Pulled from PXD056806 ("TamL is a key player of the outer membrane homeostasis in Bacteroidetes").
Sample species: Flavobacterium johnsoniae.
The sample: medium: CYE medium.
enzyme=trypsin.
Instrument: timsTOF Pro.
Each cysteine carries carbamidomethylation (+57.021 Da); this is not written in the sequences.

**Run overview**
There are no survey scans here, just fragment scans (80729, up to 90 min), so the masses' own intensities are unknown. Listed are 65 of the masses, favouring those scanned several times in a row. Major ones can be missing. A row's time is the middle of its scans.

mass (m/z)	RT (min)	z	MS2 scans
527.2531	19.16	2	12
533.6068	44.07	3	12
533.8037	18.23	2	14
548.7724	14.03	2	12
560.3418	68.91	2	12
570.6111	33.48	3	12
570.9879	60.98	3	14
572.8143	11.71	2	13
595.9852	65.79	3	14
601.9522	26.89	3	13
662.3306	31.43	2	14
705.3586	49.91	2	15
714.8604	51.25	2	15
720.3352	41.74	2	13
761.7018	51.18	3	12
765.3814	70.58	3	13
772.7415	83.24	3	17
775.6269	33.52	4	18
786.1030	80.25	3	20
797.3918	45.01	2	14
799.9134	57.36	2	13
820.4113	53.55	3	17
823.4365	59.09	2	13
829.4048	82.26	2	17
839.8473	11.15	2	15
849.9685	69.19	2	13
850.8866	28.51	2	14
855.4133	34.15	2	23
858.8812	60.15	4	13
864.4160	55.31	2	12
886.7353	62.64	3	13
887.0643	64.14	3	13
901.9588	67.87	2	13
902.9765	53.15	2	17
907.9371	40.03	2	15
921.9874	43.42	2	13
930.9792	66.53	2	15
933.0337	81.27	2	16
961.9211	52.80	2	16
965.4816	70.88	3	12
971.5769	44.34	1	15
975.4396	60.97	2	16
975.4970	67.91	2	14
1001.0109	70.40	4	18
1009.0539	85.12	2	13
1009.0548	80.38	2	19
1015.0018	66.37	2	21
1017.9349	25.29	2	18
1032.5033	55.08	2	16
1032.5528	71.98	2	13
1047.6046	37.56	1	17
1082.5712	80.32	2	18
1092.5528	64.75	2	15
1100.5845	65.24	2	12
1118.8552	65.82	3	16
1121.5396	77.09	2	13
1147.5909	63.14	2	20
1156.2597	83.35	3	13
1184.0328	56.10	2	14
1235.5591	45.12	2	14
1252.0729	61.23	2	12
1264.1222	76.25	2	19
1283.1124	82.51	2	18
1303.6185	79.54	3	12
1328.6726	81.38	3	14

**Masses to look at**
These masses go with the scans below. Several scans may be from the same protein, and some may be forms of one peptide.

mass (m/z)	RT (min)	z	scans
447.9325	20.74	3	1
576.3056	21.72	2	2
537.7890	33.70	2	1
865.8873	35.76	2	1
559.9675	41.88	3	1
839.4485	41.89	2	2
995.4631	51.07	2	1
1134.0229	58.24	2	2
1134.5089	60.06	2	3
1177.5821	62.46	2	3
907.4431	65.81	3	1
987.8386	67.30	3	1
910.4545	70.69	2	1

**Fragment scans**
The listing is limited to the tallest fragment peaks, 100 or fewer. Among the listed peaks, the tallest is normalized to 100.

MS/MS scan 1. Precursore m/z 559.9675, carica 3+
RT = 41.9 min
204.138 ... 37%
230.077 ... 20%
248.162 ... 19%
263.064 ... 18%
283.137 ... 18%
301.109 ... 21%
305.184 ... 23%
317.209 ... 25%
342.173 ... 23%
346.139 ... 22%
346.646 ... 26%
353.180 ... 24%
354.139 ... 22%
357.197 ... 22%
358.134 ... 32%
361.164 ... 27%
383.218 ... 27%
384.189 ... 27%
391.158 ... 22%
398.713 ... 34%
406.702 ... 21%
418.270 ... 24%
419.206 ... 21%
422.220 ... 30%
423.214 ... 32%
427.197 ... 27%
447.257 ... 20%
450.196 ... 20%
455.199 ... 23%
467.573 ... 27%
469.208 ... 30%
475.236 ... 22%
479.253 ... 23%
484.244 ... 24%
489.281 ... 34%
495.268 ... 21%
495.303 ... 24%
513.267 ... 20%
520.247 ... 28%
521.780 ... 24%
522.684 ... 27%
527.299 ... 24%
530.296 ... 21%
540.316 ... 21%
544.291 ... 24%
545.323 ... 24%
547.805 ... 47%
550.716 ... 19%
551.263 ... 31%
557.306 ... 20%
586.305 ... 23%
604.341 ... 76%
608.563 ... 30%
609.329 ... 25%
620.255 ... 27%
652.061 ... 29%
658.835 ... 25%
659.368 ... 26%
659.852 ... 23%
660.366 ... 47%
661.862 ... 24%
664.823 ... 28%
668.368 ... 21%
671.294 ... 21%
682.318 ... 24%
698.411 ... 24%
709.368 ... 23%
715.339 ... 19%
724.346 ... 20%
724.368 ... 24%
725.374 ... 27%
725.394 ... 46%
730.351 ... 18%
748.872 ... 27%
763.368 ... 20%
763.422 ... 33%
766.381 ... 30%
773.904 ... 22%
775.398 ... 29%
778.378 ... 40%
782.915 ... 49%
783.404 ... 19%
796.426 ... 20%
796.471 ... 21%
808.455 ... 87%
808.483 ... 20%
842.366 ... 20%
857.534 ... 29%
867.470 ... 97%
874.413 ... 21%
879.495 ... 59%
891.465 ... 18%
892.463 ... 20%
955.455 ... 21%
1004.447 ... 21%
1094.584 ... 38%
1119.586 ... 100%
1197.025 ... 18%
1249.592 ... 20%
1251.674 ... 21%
Fragment matches: 204.138 (y2+) | 398.713 (y7++) | 545.323 (y5+) | 547.805 (y10++) | 604.341 (y11++) | 659.368 (y6+) | 659.852 (y12-NH3++) | 668.368 (y12++) | 725.394 (y13++) | 766.381 (b14++) | 773.904 (y14-H2O++) | 782.915 (y14++) | 796.426 (y7+) | 867.470 (y8+) | 1094.584 (y10+)
Suggested sequence: LDNQIQVAHNVEIGK
Reliability: secure

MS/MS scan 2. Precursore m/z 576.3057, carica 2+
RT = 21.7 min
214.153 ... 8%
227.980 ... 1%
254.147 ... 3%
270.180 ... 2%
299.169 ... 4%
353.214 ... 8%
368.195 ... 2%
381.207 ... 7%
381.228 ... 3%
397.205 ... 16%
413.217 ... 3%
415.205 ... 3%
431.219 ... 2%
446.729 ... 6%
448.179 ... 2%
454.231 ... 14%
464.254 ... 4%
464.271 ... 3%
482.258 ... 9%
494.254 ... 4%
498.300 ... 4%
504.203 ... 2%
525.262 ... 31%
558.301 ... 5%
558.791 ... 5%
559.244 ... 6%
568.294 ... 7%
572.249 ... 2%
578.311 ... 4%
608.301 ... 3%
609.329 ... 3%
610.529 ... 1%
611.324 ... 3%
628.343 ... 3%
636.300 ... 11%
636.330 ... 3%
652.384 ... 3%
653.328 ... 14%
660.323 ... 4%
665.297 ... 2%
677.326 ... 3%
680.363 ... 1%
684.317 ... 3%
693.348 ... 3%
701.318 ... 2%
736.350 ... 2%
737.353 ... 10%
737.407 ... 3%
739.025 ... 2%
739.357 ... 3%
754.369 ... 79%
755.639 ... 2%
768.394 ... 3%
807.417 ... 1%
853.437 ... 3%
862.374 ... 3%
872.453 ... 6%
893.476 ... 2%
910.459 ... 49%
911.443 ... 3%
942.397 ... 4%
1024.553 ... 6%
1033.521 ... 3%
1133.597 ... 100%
Fragment matches: 214.153 (a2+) | 270.180 (internal LGV) | 299.169 (b3+) | 381.207 (b4-NH3+) | 397.205 (y3+) | 446.729 (y9-H2O++) | 454.231 (y4+) | 482.258 (b5-NH3+) | 525.262 (y5+) | 609.329 (b6-H2O+) | 636.300 (y6-NH3+) | 653.328 (y6+) | 680.363 (b7-H2O+) | 754.369 (y7+) | 853.437 (y8+) | 910.459 (y9+)
Suggested sequence: QLGVTQAGYSK
Reliability: secure

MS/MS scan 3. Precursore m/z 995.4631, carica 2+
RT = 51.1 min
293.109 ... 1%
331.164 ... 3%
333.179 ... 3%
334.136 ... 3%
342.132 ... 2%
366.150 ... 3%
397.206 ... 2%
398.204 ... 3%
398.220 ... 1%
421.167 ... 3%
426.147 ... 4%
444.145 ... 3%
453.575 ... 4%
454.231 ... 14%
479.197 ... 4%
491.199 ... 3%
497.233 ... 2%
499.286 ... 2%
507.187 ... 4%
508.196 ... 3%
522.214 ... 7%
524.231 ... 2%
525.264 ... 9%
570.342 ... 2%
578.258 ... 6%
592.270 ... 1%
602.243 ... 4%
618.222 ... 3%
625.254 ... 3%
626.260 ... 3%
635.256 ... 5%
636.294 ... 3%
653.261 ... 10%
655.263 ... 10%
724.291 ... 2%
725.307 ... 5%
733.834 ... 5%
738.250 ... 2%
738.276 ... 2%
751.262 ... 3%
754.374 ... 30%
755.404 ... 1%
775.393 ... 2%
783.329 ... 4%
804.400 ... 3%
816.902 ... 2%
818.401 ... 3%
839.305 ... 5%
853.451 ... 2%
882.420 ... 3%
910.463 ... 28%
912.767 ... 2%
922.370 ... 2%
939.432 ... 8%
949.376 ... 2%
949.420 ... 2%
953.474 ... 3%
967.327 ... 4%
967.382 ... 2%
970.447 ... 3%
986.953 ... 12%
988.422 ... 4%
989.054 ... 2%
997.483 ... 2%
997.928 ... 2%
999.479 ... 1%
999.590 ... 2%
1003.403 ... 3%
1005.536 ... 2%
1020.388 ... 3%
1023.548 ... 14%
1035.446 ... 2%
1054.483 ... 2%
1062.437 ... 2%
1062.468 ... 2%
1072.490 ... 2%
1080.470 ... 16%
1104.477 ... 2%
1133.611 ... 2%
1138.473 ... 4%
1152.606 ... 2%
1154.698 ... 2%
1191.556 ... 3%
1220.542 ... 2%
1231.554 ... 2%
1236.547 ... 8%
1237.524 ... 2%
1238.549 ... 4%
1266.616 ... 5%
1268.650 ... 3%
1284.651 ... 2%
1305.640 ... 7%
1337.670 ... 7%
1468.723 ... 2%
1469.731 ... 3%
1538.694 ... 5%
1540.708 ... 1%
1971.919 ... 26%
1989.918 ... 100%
Against scan 2, the neutral mass is about 838.31 Da heavier. Recurring here: scan 2's y3+, y4+, y5+, y7+, y8+ and y9+.
Fragment matches: 331.164 (a3+) | 342.132 (b3-NH3+) | 366.150 (internal YMA) | 397.206 (y3+) | 454.231 (y4+) | 522.214 (b4+) | 525.264 (y5+) | 635.256 (b5-H2O+) | 636.294 (y6-NH3+) | 653.261 (b5+) | 724.291 (b6+) | 754.374 (y7+) | 853.451 (y8+) | 910.463 (y9+) | 949.376 (b8-H2O+) | 967.382 (b8+) | 986.953 (p-NH3++) | 1005.536 (y10-H2O+) | 1023.548 (y10+) | 1062.468 (b9-H2O+) | 1080.470 (b9+) | 1133.611 (y11-H2O+) | 1236.547 (b11+) | 1266.616 (y12+) | 1337.670 (y13+) | 1468.723 (y14+) | 1469.731 (y14+ isotope) | 1989.918 (p+)
Suggested sequence: TQEYMADQLGVTQAGYSK
Reliability: secure

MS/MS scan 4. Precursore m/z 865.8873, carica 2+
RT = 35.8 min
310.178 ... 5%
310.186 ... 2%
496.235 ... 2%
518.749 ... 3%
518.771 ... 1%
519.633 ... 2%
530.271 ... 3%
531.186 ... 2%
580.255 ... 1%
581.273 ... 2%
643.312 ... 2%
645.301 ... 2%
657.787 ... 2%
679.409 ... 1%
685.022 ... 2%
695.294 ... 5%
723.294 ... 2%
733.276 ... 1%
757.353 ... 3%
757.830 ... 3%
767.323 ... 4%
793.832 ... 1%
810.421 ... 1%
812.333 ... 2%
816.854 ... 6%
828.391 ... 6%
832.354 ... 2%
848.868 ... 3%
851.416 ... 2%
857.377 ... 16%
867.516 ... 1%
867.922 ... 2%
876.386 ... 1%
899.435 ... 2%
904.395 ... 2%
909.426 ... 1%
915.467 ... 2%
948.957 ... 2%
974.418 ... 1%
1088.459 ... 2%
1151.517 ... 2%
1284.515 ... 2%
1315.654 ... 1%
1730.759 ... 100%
Fragment matches: 310.178 (y2+) | 496.235 (y4+) | 518.749 (y9++) | 531.186 (internal DYDH) | 580.255 (b5+) | 643.312 (y5+) | 657.787 (y11++) | 695.294 (b6+) | 757.353 (y6+) | 828.391 (y7+) | 832.354 (b7+) | 857.377 (p-NH3++) | 899.435 (y8+) | 974.418 (b9+) | 1088.459 (b10+) | 1151.517 (y10+)
Suggested sequence: VTTDYDHAANFGEYK
Reliability: secure

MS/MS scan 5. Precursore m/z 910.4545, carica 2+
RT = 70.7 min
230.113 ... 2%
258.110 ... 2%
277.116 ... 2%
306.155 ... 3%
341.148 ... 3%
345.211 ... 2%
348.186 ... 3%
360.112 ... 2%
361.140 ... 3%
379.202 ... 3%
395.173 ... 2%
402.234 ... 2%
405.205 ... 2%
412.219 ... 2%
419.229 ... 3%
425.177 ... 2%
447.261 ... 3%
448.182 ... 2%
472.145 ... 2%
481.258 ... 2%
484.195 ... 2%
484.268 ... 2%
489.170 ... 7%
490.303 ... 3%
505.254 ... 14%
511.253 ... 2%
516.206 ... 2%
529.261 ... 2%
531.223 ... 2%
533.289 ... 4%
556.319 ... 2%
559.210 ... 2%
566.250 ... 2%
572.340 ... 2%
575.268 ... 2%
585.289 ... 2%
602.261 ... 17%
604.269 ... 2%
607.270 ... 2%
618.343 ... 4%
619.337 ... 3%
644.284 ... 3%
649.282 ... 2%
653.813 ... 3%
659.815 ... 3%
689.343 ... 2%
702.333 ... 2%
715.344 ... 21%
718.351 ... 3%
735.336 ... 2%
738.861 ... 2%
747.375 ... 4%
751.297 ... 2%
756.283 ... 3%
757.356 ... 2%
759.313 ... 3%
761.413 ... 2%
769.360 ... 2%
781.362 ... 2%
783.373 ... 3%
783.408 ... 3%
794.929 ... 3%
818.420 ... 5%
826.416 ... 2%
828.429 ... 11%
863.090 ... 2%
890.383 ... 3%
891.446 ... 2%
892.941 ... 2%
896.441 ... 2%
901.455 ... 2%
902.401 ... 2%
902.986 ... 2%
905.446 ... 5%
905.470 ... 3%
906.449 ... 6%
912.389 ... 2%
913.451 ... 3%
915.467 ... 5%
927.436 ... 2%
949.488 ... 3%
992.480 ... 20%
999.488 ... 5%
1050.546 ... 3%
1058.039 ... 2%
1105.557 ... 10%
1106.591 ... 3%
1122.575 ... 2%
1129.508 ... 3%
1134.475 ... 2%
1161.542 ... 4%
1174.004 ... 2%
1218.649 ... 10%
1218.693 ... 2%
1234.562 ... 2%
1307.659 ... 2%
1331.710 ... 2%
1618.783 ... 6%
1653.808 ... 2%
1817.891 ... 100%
Fragment matches: 306.155 (y2+) | 472.145 (b4-NH3+) | 489.170 (b4+) | 505.254 (y4+) | 531.223 (internal CQEL) | 602.261 (b5+) | 618.343 (y5+) | 715.344 (b6+) | 747.375 (y6+) | 794.929 (y14++) | 818.420 (y7+) | 828.429 (b7+) | 901.455 (p-H2O++) | 905.446 (y8+) | 915.467 (b8+) | 992.480 (y9+) | 1105.557 (y10+) | 1218.649 (y11+) | 1331.710 (y12+)
Suggested sequence: ACQELIISSAEIAQMR
Reliability: secure

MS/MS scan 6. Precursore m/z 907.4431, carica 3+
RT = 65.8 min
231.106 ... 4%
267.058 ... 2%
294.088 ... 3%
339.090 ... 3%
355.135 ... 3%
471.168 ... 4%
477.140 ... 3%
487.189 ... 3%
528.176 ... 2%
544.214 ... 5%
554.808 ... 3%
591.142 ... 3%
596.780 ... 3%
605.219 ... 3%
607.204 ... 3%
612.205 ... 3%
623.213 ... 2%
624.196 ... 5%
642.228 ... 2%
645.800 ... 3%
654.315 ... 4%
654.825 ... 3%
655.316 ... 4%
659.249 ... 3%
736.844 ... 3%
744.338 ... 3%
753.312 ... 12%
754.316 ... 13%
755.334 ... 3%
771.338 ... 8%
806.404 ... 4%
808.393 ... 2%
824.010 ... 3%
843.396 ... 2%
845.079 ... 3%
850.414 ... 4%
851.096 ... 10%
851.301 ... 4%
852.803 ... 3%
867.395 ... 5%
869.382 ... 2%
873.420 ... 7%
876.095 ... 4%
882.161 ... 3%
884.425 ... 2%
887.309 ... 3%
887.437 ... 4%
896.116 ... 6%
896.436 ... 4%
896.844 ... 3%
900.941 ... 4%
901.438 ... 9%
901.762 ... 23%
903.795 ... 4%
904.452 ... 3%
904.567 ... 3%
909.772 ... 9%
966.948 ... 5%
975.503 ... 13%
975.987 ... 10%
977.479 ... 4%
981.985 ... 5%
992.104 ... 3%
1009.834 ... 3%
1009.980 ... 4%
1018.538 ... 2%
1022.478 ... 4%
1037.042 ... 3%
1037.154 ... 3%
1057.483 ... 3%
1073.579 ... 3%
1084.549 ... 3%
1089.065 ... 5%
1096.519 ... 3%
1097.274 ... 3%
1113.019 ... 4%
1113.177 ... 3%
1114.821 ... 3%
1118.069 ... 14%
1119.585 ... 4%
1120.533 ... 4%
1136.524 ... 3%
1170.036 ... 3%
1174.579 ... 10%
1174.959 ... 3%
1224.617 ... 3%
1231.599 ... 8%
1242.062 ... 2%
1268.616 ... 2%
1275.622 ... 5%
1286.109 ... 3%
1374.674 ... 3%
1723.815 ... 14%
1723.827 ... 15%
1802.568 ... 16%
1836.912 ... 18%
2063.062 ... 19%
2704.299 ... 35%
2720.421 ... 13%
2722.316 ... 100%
Fragment matches: 231.106 (a3+) | 355.135 (b4-H2O+) | 487.189 (b5+) | 544.214 (b6+) | 554.808 (y9++) | 754.316 (b8-NH3+) | 771.338 (b8+) | 867.395 (b9-NH3+) | 884.425 (b9+) | 901.438 (p-H2O+++) | 901.762 (p-NH3+++) | 975.503 (y17++) | 1089.065 (y19++) | 1174.579 (y21++) | 1231.599 (y22++) | 1723.815 (y15+) | 1836.912 (y16+) | 2063.062 (y18+)
Suggested sequence: GNSNNGNILINSNNGEALKELYEDK
Reliability: probable

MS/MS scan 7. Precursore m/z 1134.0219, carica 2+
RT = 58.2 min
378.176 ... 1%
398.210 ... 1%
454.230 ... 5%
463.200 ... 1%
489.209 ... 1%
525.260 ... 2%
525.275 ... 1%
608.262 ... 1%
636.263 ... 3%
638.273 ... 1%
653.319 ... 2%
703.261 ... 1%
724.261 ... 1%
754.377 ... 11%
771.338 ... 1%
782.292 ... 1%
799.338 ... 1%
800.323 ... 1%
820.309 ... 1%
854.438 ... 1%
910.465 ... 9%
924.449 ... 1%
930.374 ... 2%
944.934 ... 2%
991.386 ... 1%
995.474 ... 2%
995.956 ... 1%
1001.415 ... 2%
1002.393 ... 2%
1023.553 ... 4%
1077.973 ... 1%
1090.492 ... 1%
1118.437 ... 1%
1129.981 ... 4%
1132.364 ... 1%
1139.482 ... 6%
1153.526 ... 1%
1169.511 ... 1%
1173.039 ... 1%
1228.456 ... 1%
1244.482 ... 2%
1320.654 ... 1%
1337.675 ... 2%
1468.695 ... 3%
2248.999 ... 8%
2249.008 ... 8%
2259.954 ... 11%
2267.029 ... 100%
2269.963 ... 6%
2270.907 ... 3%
Against scan 3, this peptide measures about 277.12 Da heavier. The peaks in common include that scan's y4+, y5+, y7+, y9+, y10+, y13+ and y14+. Shifted by that mass: that scan's b4+ to 799.338 (b6+ here), b5+ to 930.374 (b7+ here), b6+ to 1001.415 (b8+ here), b8+ to 1244.482 (b10+ here).
Fragment matches: 454.230 (y4+) | 489.209 (b4-H2O+) | 525.260 (y5+) | 636.263 (b5+) | 653.319 (y6+) | 754.377 (y7+) | 782.292 (b6-NH3+) | 799.338 (b6+) | 910.465 (y9+) | 930.374 (b7+) | 944.934 (y17++) | 995.474 (y18++) | 1001.415 (b8+) | 1023.553 (y10+) | 1244.482 (b10+) | 1320.654 (y13-NH3+) | 1337.675 (y13+) | 1468.695 (y14+) | 2267.029 (p+)
Suggested sequence: NYTQEYMADQLGVTQAGYSK
Reliability: secure

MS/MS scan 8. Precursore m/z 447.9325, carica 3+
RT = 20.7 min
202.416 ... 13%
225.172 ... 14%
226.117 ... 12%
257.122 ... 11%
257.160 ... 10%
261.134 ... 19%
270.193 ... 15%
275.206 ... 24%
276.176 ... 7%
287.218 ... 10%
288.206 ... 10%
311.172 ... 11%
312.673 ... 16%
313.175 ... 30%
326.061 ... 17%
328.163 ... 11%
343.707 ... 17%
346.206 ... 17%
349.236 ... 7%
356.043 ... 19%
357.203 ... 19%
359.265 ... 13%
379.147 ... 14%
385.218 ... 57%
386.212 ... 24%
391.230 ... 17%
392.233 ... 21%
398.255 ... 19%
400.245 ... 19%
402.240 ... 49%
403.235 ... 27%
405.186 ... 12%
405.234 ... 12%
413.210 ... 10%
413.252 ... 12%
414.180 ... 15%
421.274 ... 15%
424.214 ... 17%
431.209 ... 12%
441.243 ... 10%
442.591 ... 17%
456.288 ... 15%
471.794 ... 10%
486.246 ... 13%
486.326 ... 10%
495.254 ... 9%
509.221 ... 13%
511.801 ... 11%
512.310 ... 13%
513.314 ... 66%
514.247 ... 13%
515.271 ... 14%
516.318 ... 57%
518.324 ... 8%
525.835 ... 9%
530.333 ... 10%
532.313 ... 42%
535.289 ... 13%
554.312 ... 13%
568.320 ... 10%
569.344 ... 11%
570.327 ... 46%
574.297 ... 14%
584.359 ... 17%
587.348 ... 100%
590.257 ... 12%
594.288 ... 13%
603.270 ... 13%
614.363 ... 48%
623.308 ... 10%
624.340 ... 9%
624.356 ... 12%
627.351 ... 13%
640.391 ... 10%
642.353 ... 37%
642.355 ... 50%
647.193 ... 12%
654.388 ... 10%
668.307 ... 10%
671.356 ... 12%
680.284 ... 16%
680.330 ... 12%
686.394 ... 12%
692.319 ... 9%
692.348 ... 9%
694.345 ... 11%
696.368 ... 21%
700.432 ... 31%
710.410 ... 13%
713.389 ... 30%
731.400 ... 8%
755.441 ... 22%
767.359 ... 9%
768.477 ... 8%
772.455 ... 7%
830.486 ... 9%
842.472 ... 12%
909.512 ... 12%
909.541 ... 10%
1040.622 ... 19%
Fragment matches: 257.122 (internal GAQ) | 257.160 (b4++) | 270.193 (b2+) | 312.673 (b5-H2O++) | 346.206 (y3+) | 385.218 (b3+) | 403.235 (y4+) | 405.234 (b7-NH3++) | 513.314 (b4+) | 516.318 (y5+) | 570.327 (y6-NH3+) | 587.348 (y6+) | 614.363 (a5+) | 624.340 (b5-H2O+) | 642.355 (b5+) | 700.432 (y7+) | 755.441 (b6+)
Suggested sequence: RIDKEIALGAQK
Reliability: secure

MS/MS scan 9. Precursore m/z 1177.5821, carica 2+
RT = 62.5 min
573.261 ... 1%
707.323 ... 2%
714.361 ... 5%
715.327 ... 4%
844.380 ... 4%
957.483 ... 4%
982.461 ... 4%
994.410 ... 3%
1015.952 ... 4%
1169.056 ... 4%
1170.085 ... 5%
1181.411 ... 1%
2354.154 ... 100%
Fragment matches: 715.327 (b6+) | 844.380 (y7+) | 957.483 (y8+) | 1169.056 (p-NH3++) | 2354.154 (p+)
Suggested sequence: NIKDDEVLQGTPSLGYTDFNK
Reliability: uncertain

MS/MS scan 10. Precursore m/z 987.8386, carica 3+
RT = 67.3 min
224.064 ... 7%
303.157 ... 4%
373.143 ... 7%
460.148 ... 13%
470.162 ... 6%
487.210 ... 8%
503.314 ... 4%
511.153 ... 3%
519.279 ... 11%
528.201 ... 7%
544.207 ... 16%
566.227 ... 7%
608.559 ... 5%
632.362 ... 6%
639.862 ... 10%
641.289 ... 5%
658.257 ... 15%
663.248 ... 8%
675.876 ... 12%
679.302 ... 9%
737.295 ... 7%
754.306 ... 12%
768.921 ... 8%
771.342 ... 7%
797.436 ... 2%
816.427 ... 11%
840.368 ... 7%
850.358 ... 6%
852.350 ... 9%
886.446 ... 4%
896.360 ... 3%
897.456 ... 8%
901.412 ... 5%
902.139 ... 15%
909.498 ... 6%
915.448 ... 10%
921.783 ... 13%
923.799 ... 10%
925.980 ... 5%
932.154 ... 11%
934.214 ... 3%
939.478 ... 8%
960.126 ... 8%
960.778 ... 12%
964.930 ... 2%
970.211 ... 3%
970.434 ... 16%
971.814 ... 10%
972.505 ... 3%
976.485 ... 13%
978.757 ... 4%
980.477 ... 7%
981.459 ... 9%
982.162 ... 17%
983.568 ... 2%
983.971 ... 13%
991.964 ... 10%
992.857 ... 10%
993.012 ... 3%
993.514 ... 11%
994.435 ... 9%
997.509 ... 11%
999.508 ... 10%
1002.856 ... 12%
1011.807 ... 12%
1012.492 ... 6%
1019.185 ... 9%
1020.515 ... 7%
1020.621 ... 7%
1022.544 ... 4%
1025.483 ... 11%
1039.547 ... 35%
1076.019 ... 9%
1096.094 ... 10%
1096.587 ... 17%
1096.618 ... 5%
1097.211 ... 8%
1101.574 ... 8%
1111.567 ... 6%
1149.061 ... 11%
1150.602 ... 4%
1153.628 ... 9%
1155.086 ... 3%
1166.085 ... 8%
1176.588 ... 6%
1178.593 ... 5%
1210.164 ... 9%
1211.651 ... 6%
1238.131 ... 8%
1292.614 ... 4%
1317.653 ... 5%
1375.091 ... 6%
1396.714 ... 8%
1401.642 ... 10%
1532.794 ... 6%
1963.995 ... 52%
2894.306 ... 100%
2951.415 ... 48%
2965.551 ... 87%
Against scan 6, the neutral mass is about 241.19 Da heavier. Shared peaks include that scan's b6+ and b8+. Moved by the same mass, divided by the ion's charge: scan 6's y17++ to 1096.094 (y19++ here).
Fragment matches: 373.143 (b4+) | 470.162 (b5-NH3+) | 503.314 (y4+) | 519.279 (y8++) | 544.207 (b6+) | 632.362 (y5+) | 639.862 (y10++) | 658.257 (b7+) | 754.306 (b8-NH3+) | 771.342 (b8+) | 816.427 (y14-H2O++) | 925.980 (y16++) | 980.477 (b10-NH3+) | 982.162 (p-NH3+++) | 997.509 (b10+) | 1020.515 (y8-NH3+) | 1039.547 (y18++) | 1096.094 (y19++) | 1096.587 (y19++ isotope) | 1111.567 (b11+)
Suggested sequence: GNSNNGNILINSNNGEALKELYEDKIK
Reliability: probable

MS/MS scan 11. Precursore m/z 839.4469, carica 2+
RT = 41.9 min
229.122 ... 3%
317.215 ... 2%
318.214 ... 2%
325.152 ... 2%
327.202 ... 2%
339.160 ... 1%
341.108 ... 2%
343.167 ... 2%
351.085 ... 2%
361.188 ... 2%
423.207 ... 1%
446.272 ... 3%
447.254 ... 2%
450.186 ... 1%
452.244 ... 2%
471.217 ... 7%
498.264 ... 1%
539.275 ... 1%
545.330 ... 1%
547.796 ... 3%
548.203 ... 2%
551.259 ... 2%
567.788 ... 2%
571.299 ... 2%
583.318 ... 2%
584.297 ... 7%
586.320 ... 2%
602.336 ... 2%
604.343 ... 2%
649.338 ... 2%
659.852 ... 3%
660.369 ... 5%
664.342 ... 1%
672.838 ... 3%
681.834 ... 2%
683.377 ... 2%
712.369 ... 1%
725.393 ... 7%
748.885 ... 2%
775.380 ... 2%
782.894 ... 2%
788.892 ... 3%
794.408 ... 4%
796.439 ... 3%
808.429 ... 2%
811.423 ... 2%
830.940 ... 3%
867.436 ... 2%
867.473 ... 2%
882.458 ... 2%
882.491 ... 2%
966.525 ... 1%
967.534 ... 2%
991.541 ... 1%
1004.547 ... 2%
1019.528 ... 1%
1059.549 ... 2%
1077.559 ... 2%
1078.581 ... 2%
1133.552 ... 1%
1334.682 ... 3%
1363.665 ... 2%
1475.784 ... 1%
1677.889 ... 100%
The same neutral mass as scan 1, at another charge and at about the same time. Shared peaks include scan 1's y5+, y7+, y8+, y10++, y11++ and y13++.
Fragment matches: 229.122 (b2+) | 317.215 (y3+) | 325.152 (b3-H2O+) | 343.167 (b3+) | 471.217 (b4+) | 545.330 (y5+) | 547.796 (y10++) | 584.297 (b5+) | 604.343 (y11++) | 659.852 (y12-NH3++) | 672.838 (b12-NH3++) | 712.369 (b6+) | 725.393 (y13++) | 782.894 (y14++) | 794.408 (b7-NH3+) | 796.439 (y7+) | 811.423 (b7+) | 830.940 (p-NH3++) | 867.473 (y8+) | 882.458 (b8+) | 966.525 (y9+) | 1019.528 (b9+) | 1077.559 (y10-NH3+) | 1133.552 (b10+) | 1677.889 (p+)
Suggested sequence: LDNQIQVAHNVEIGK
Reliability: secure

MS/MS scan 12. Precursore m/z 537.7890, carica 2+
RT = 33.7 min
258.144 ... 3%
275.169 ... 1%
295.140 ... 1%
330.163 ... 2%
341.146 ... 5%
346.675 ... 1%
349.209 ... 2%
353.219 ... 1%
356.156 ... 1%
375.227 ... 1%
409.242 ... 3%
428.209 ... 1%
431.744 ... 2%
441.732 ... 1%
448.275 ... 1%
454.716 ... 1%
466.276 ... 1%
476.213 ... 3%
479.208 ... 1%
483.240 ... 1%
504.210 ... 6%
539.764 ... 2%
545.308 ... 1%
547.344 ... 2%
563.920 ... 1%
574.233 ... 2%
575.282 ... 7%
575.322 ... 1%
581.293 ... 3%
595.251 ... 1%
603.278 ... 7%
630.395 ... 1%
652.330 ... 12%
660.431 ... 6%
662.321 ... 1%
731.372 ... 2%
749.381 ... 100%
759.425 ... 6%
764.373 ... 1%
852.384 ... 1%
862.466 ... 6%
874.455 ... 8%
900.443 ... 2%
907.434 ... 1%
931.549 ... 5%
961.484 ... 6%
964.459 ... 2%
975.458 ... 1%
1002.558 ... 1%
Fragment matches: 258.144 (y2-NH3+) | 275.169 (y2+) | 574.233 (b5+) | 759.425 (y6+) | 874.455 (y7+) | 961.484 (y8+)
Suggested sequence: LSDEEILQK
Reliability: probable

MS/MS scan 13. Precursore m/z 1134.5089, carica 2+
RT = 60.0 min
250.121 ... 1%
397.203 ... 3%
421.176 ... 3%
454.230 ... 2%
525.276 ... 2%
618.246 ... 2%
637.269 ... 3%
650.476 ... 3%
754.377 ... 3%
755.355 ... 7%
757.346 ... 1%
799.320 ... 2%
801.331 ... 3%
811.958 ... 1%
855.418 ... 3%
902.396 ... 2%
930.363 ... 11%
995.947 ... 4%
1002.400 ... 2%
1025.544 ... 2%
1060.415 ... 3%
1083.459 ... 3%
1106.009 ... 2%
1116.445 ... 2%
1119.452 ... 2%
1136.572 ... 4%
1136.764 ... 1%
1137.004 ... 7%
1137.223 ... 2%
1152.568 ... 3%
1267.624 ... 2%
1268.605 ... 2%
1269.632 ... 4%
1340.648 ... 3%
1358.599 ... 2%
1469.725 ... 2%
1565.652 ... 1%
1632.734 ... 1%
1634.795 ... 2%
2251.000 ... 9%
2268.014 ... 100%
Compared with scan 7, this peptide measures about 0.97 Da heavier. Shared peaks include that scan's b6+, b7+ and y4+. Shifted by that mass, divided by the ion's charge: that scan's y7+ to 755.355, y18++ to 995.947.
Fragment matches: 250.121 (a2+) | 397.203 (y3+) | 454.230 (y4+) | 525.276 (y5+) | 618.246 (b5-H2O+) | 755.355 (y7+) | 799.320 (b6+) | 930.363 (b7+) | 995.947 (y18++) | 1116.445 (b9+) | 1152.568 (y11+) | 1267.624 (y12+) | 1632.734 (y15+) | 2268.014 (p+)
Suggested sequence: NYTQEYMADQLGVTQ(+0.98)AGYSK
Reliability: favoured
Not ruled out: NYTQEYMADQ(+0.98)LGVTQAGYSK - outside chance
The doubt is over which residue is modified.

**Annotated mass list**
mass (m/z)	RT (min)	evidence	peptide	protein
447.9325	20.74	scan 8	RIDKEIALGAQK	trmH
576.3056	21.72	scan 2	QLGVTQAGYSK	Transcriptional regulator, XRE family (A5FC55)
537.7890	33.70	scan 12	LSDEEILQK	trmH
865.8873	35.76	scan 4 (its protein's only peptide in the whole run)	VTTDYDHAANFGEYK	DUF4136 domain-containing protein (A0A1M5HBV7) (rests on one peptide)
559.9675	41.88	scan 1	LDNQIQVAHNVEIGK	lpxD
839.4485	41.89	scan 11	LDNQIQVAHNVEIGK	lpxD
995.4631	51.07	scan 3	TQEYMADQLGVTQAGYSK	Transcriptional regulator, XRE family (A5FC55)
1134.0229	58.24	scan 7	NYTQEYMADQLGVTQAGYSK	Transcriptional regulator, XRE family (A5FC55)
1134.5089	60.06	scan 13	NYTQEYMADQLGVTQ(+0.98)AGYSK (site uncertain)	Transcriptional regulator, XRE family (A5FC55)
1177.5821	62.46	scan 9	NIKDDEVLQGTPSLGYTDFNK (uncertain)	lpxD, if the peptide is right
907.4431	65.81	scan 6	GNSNNGNILINSNNGEALKELYEDK	Transcriptional regulator, XRE family (A5FC55)
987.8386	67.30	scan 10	GNSNNGNILINSNNGEALKELYEDKIK	Transcriptional regulator, XRE family (A5FC55)
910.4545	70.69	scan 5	ACQELIISSAEIAQMR	N-acetylneuraminate synthase (A0A1M5L1U9)

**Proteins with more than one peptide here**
- Scans 2, 3, 6, 7, 10 and 13: 5 peptides of Transcriptional regulator, XRE family (Fjoh_4208, A5FC55). These scans cover residues 17-36 and 80-106 of its 129 residues.
- Scans 8 and 12: 2 peptides of tRNA (guanosine(18)-2'-O)-methyltransferase (trmH, A0A1M6WMH3). These scans cover residues 71-82 and 187-195 of its 220 residues.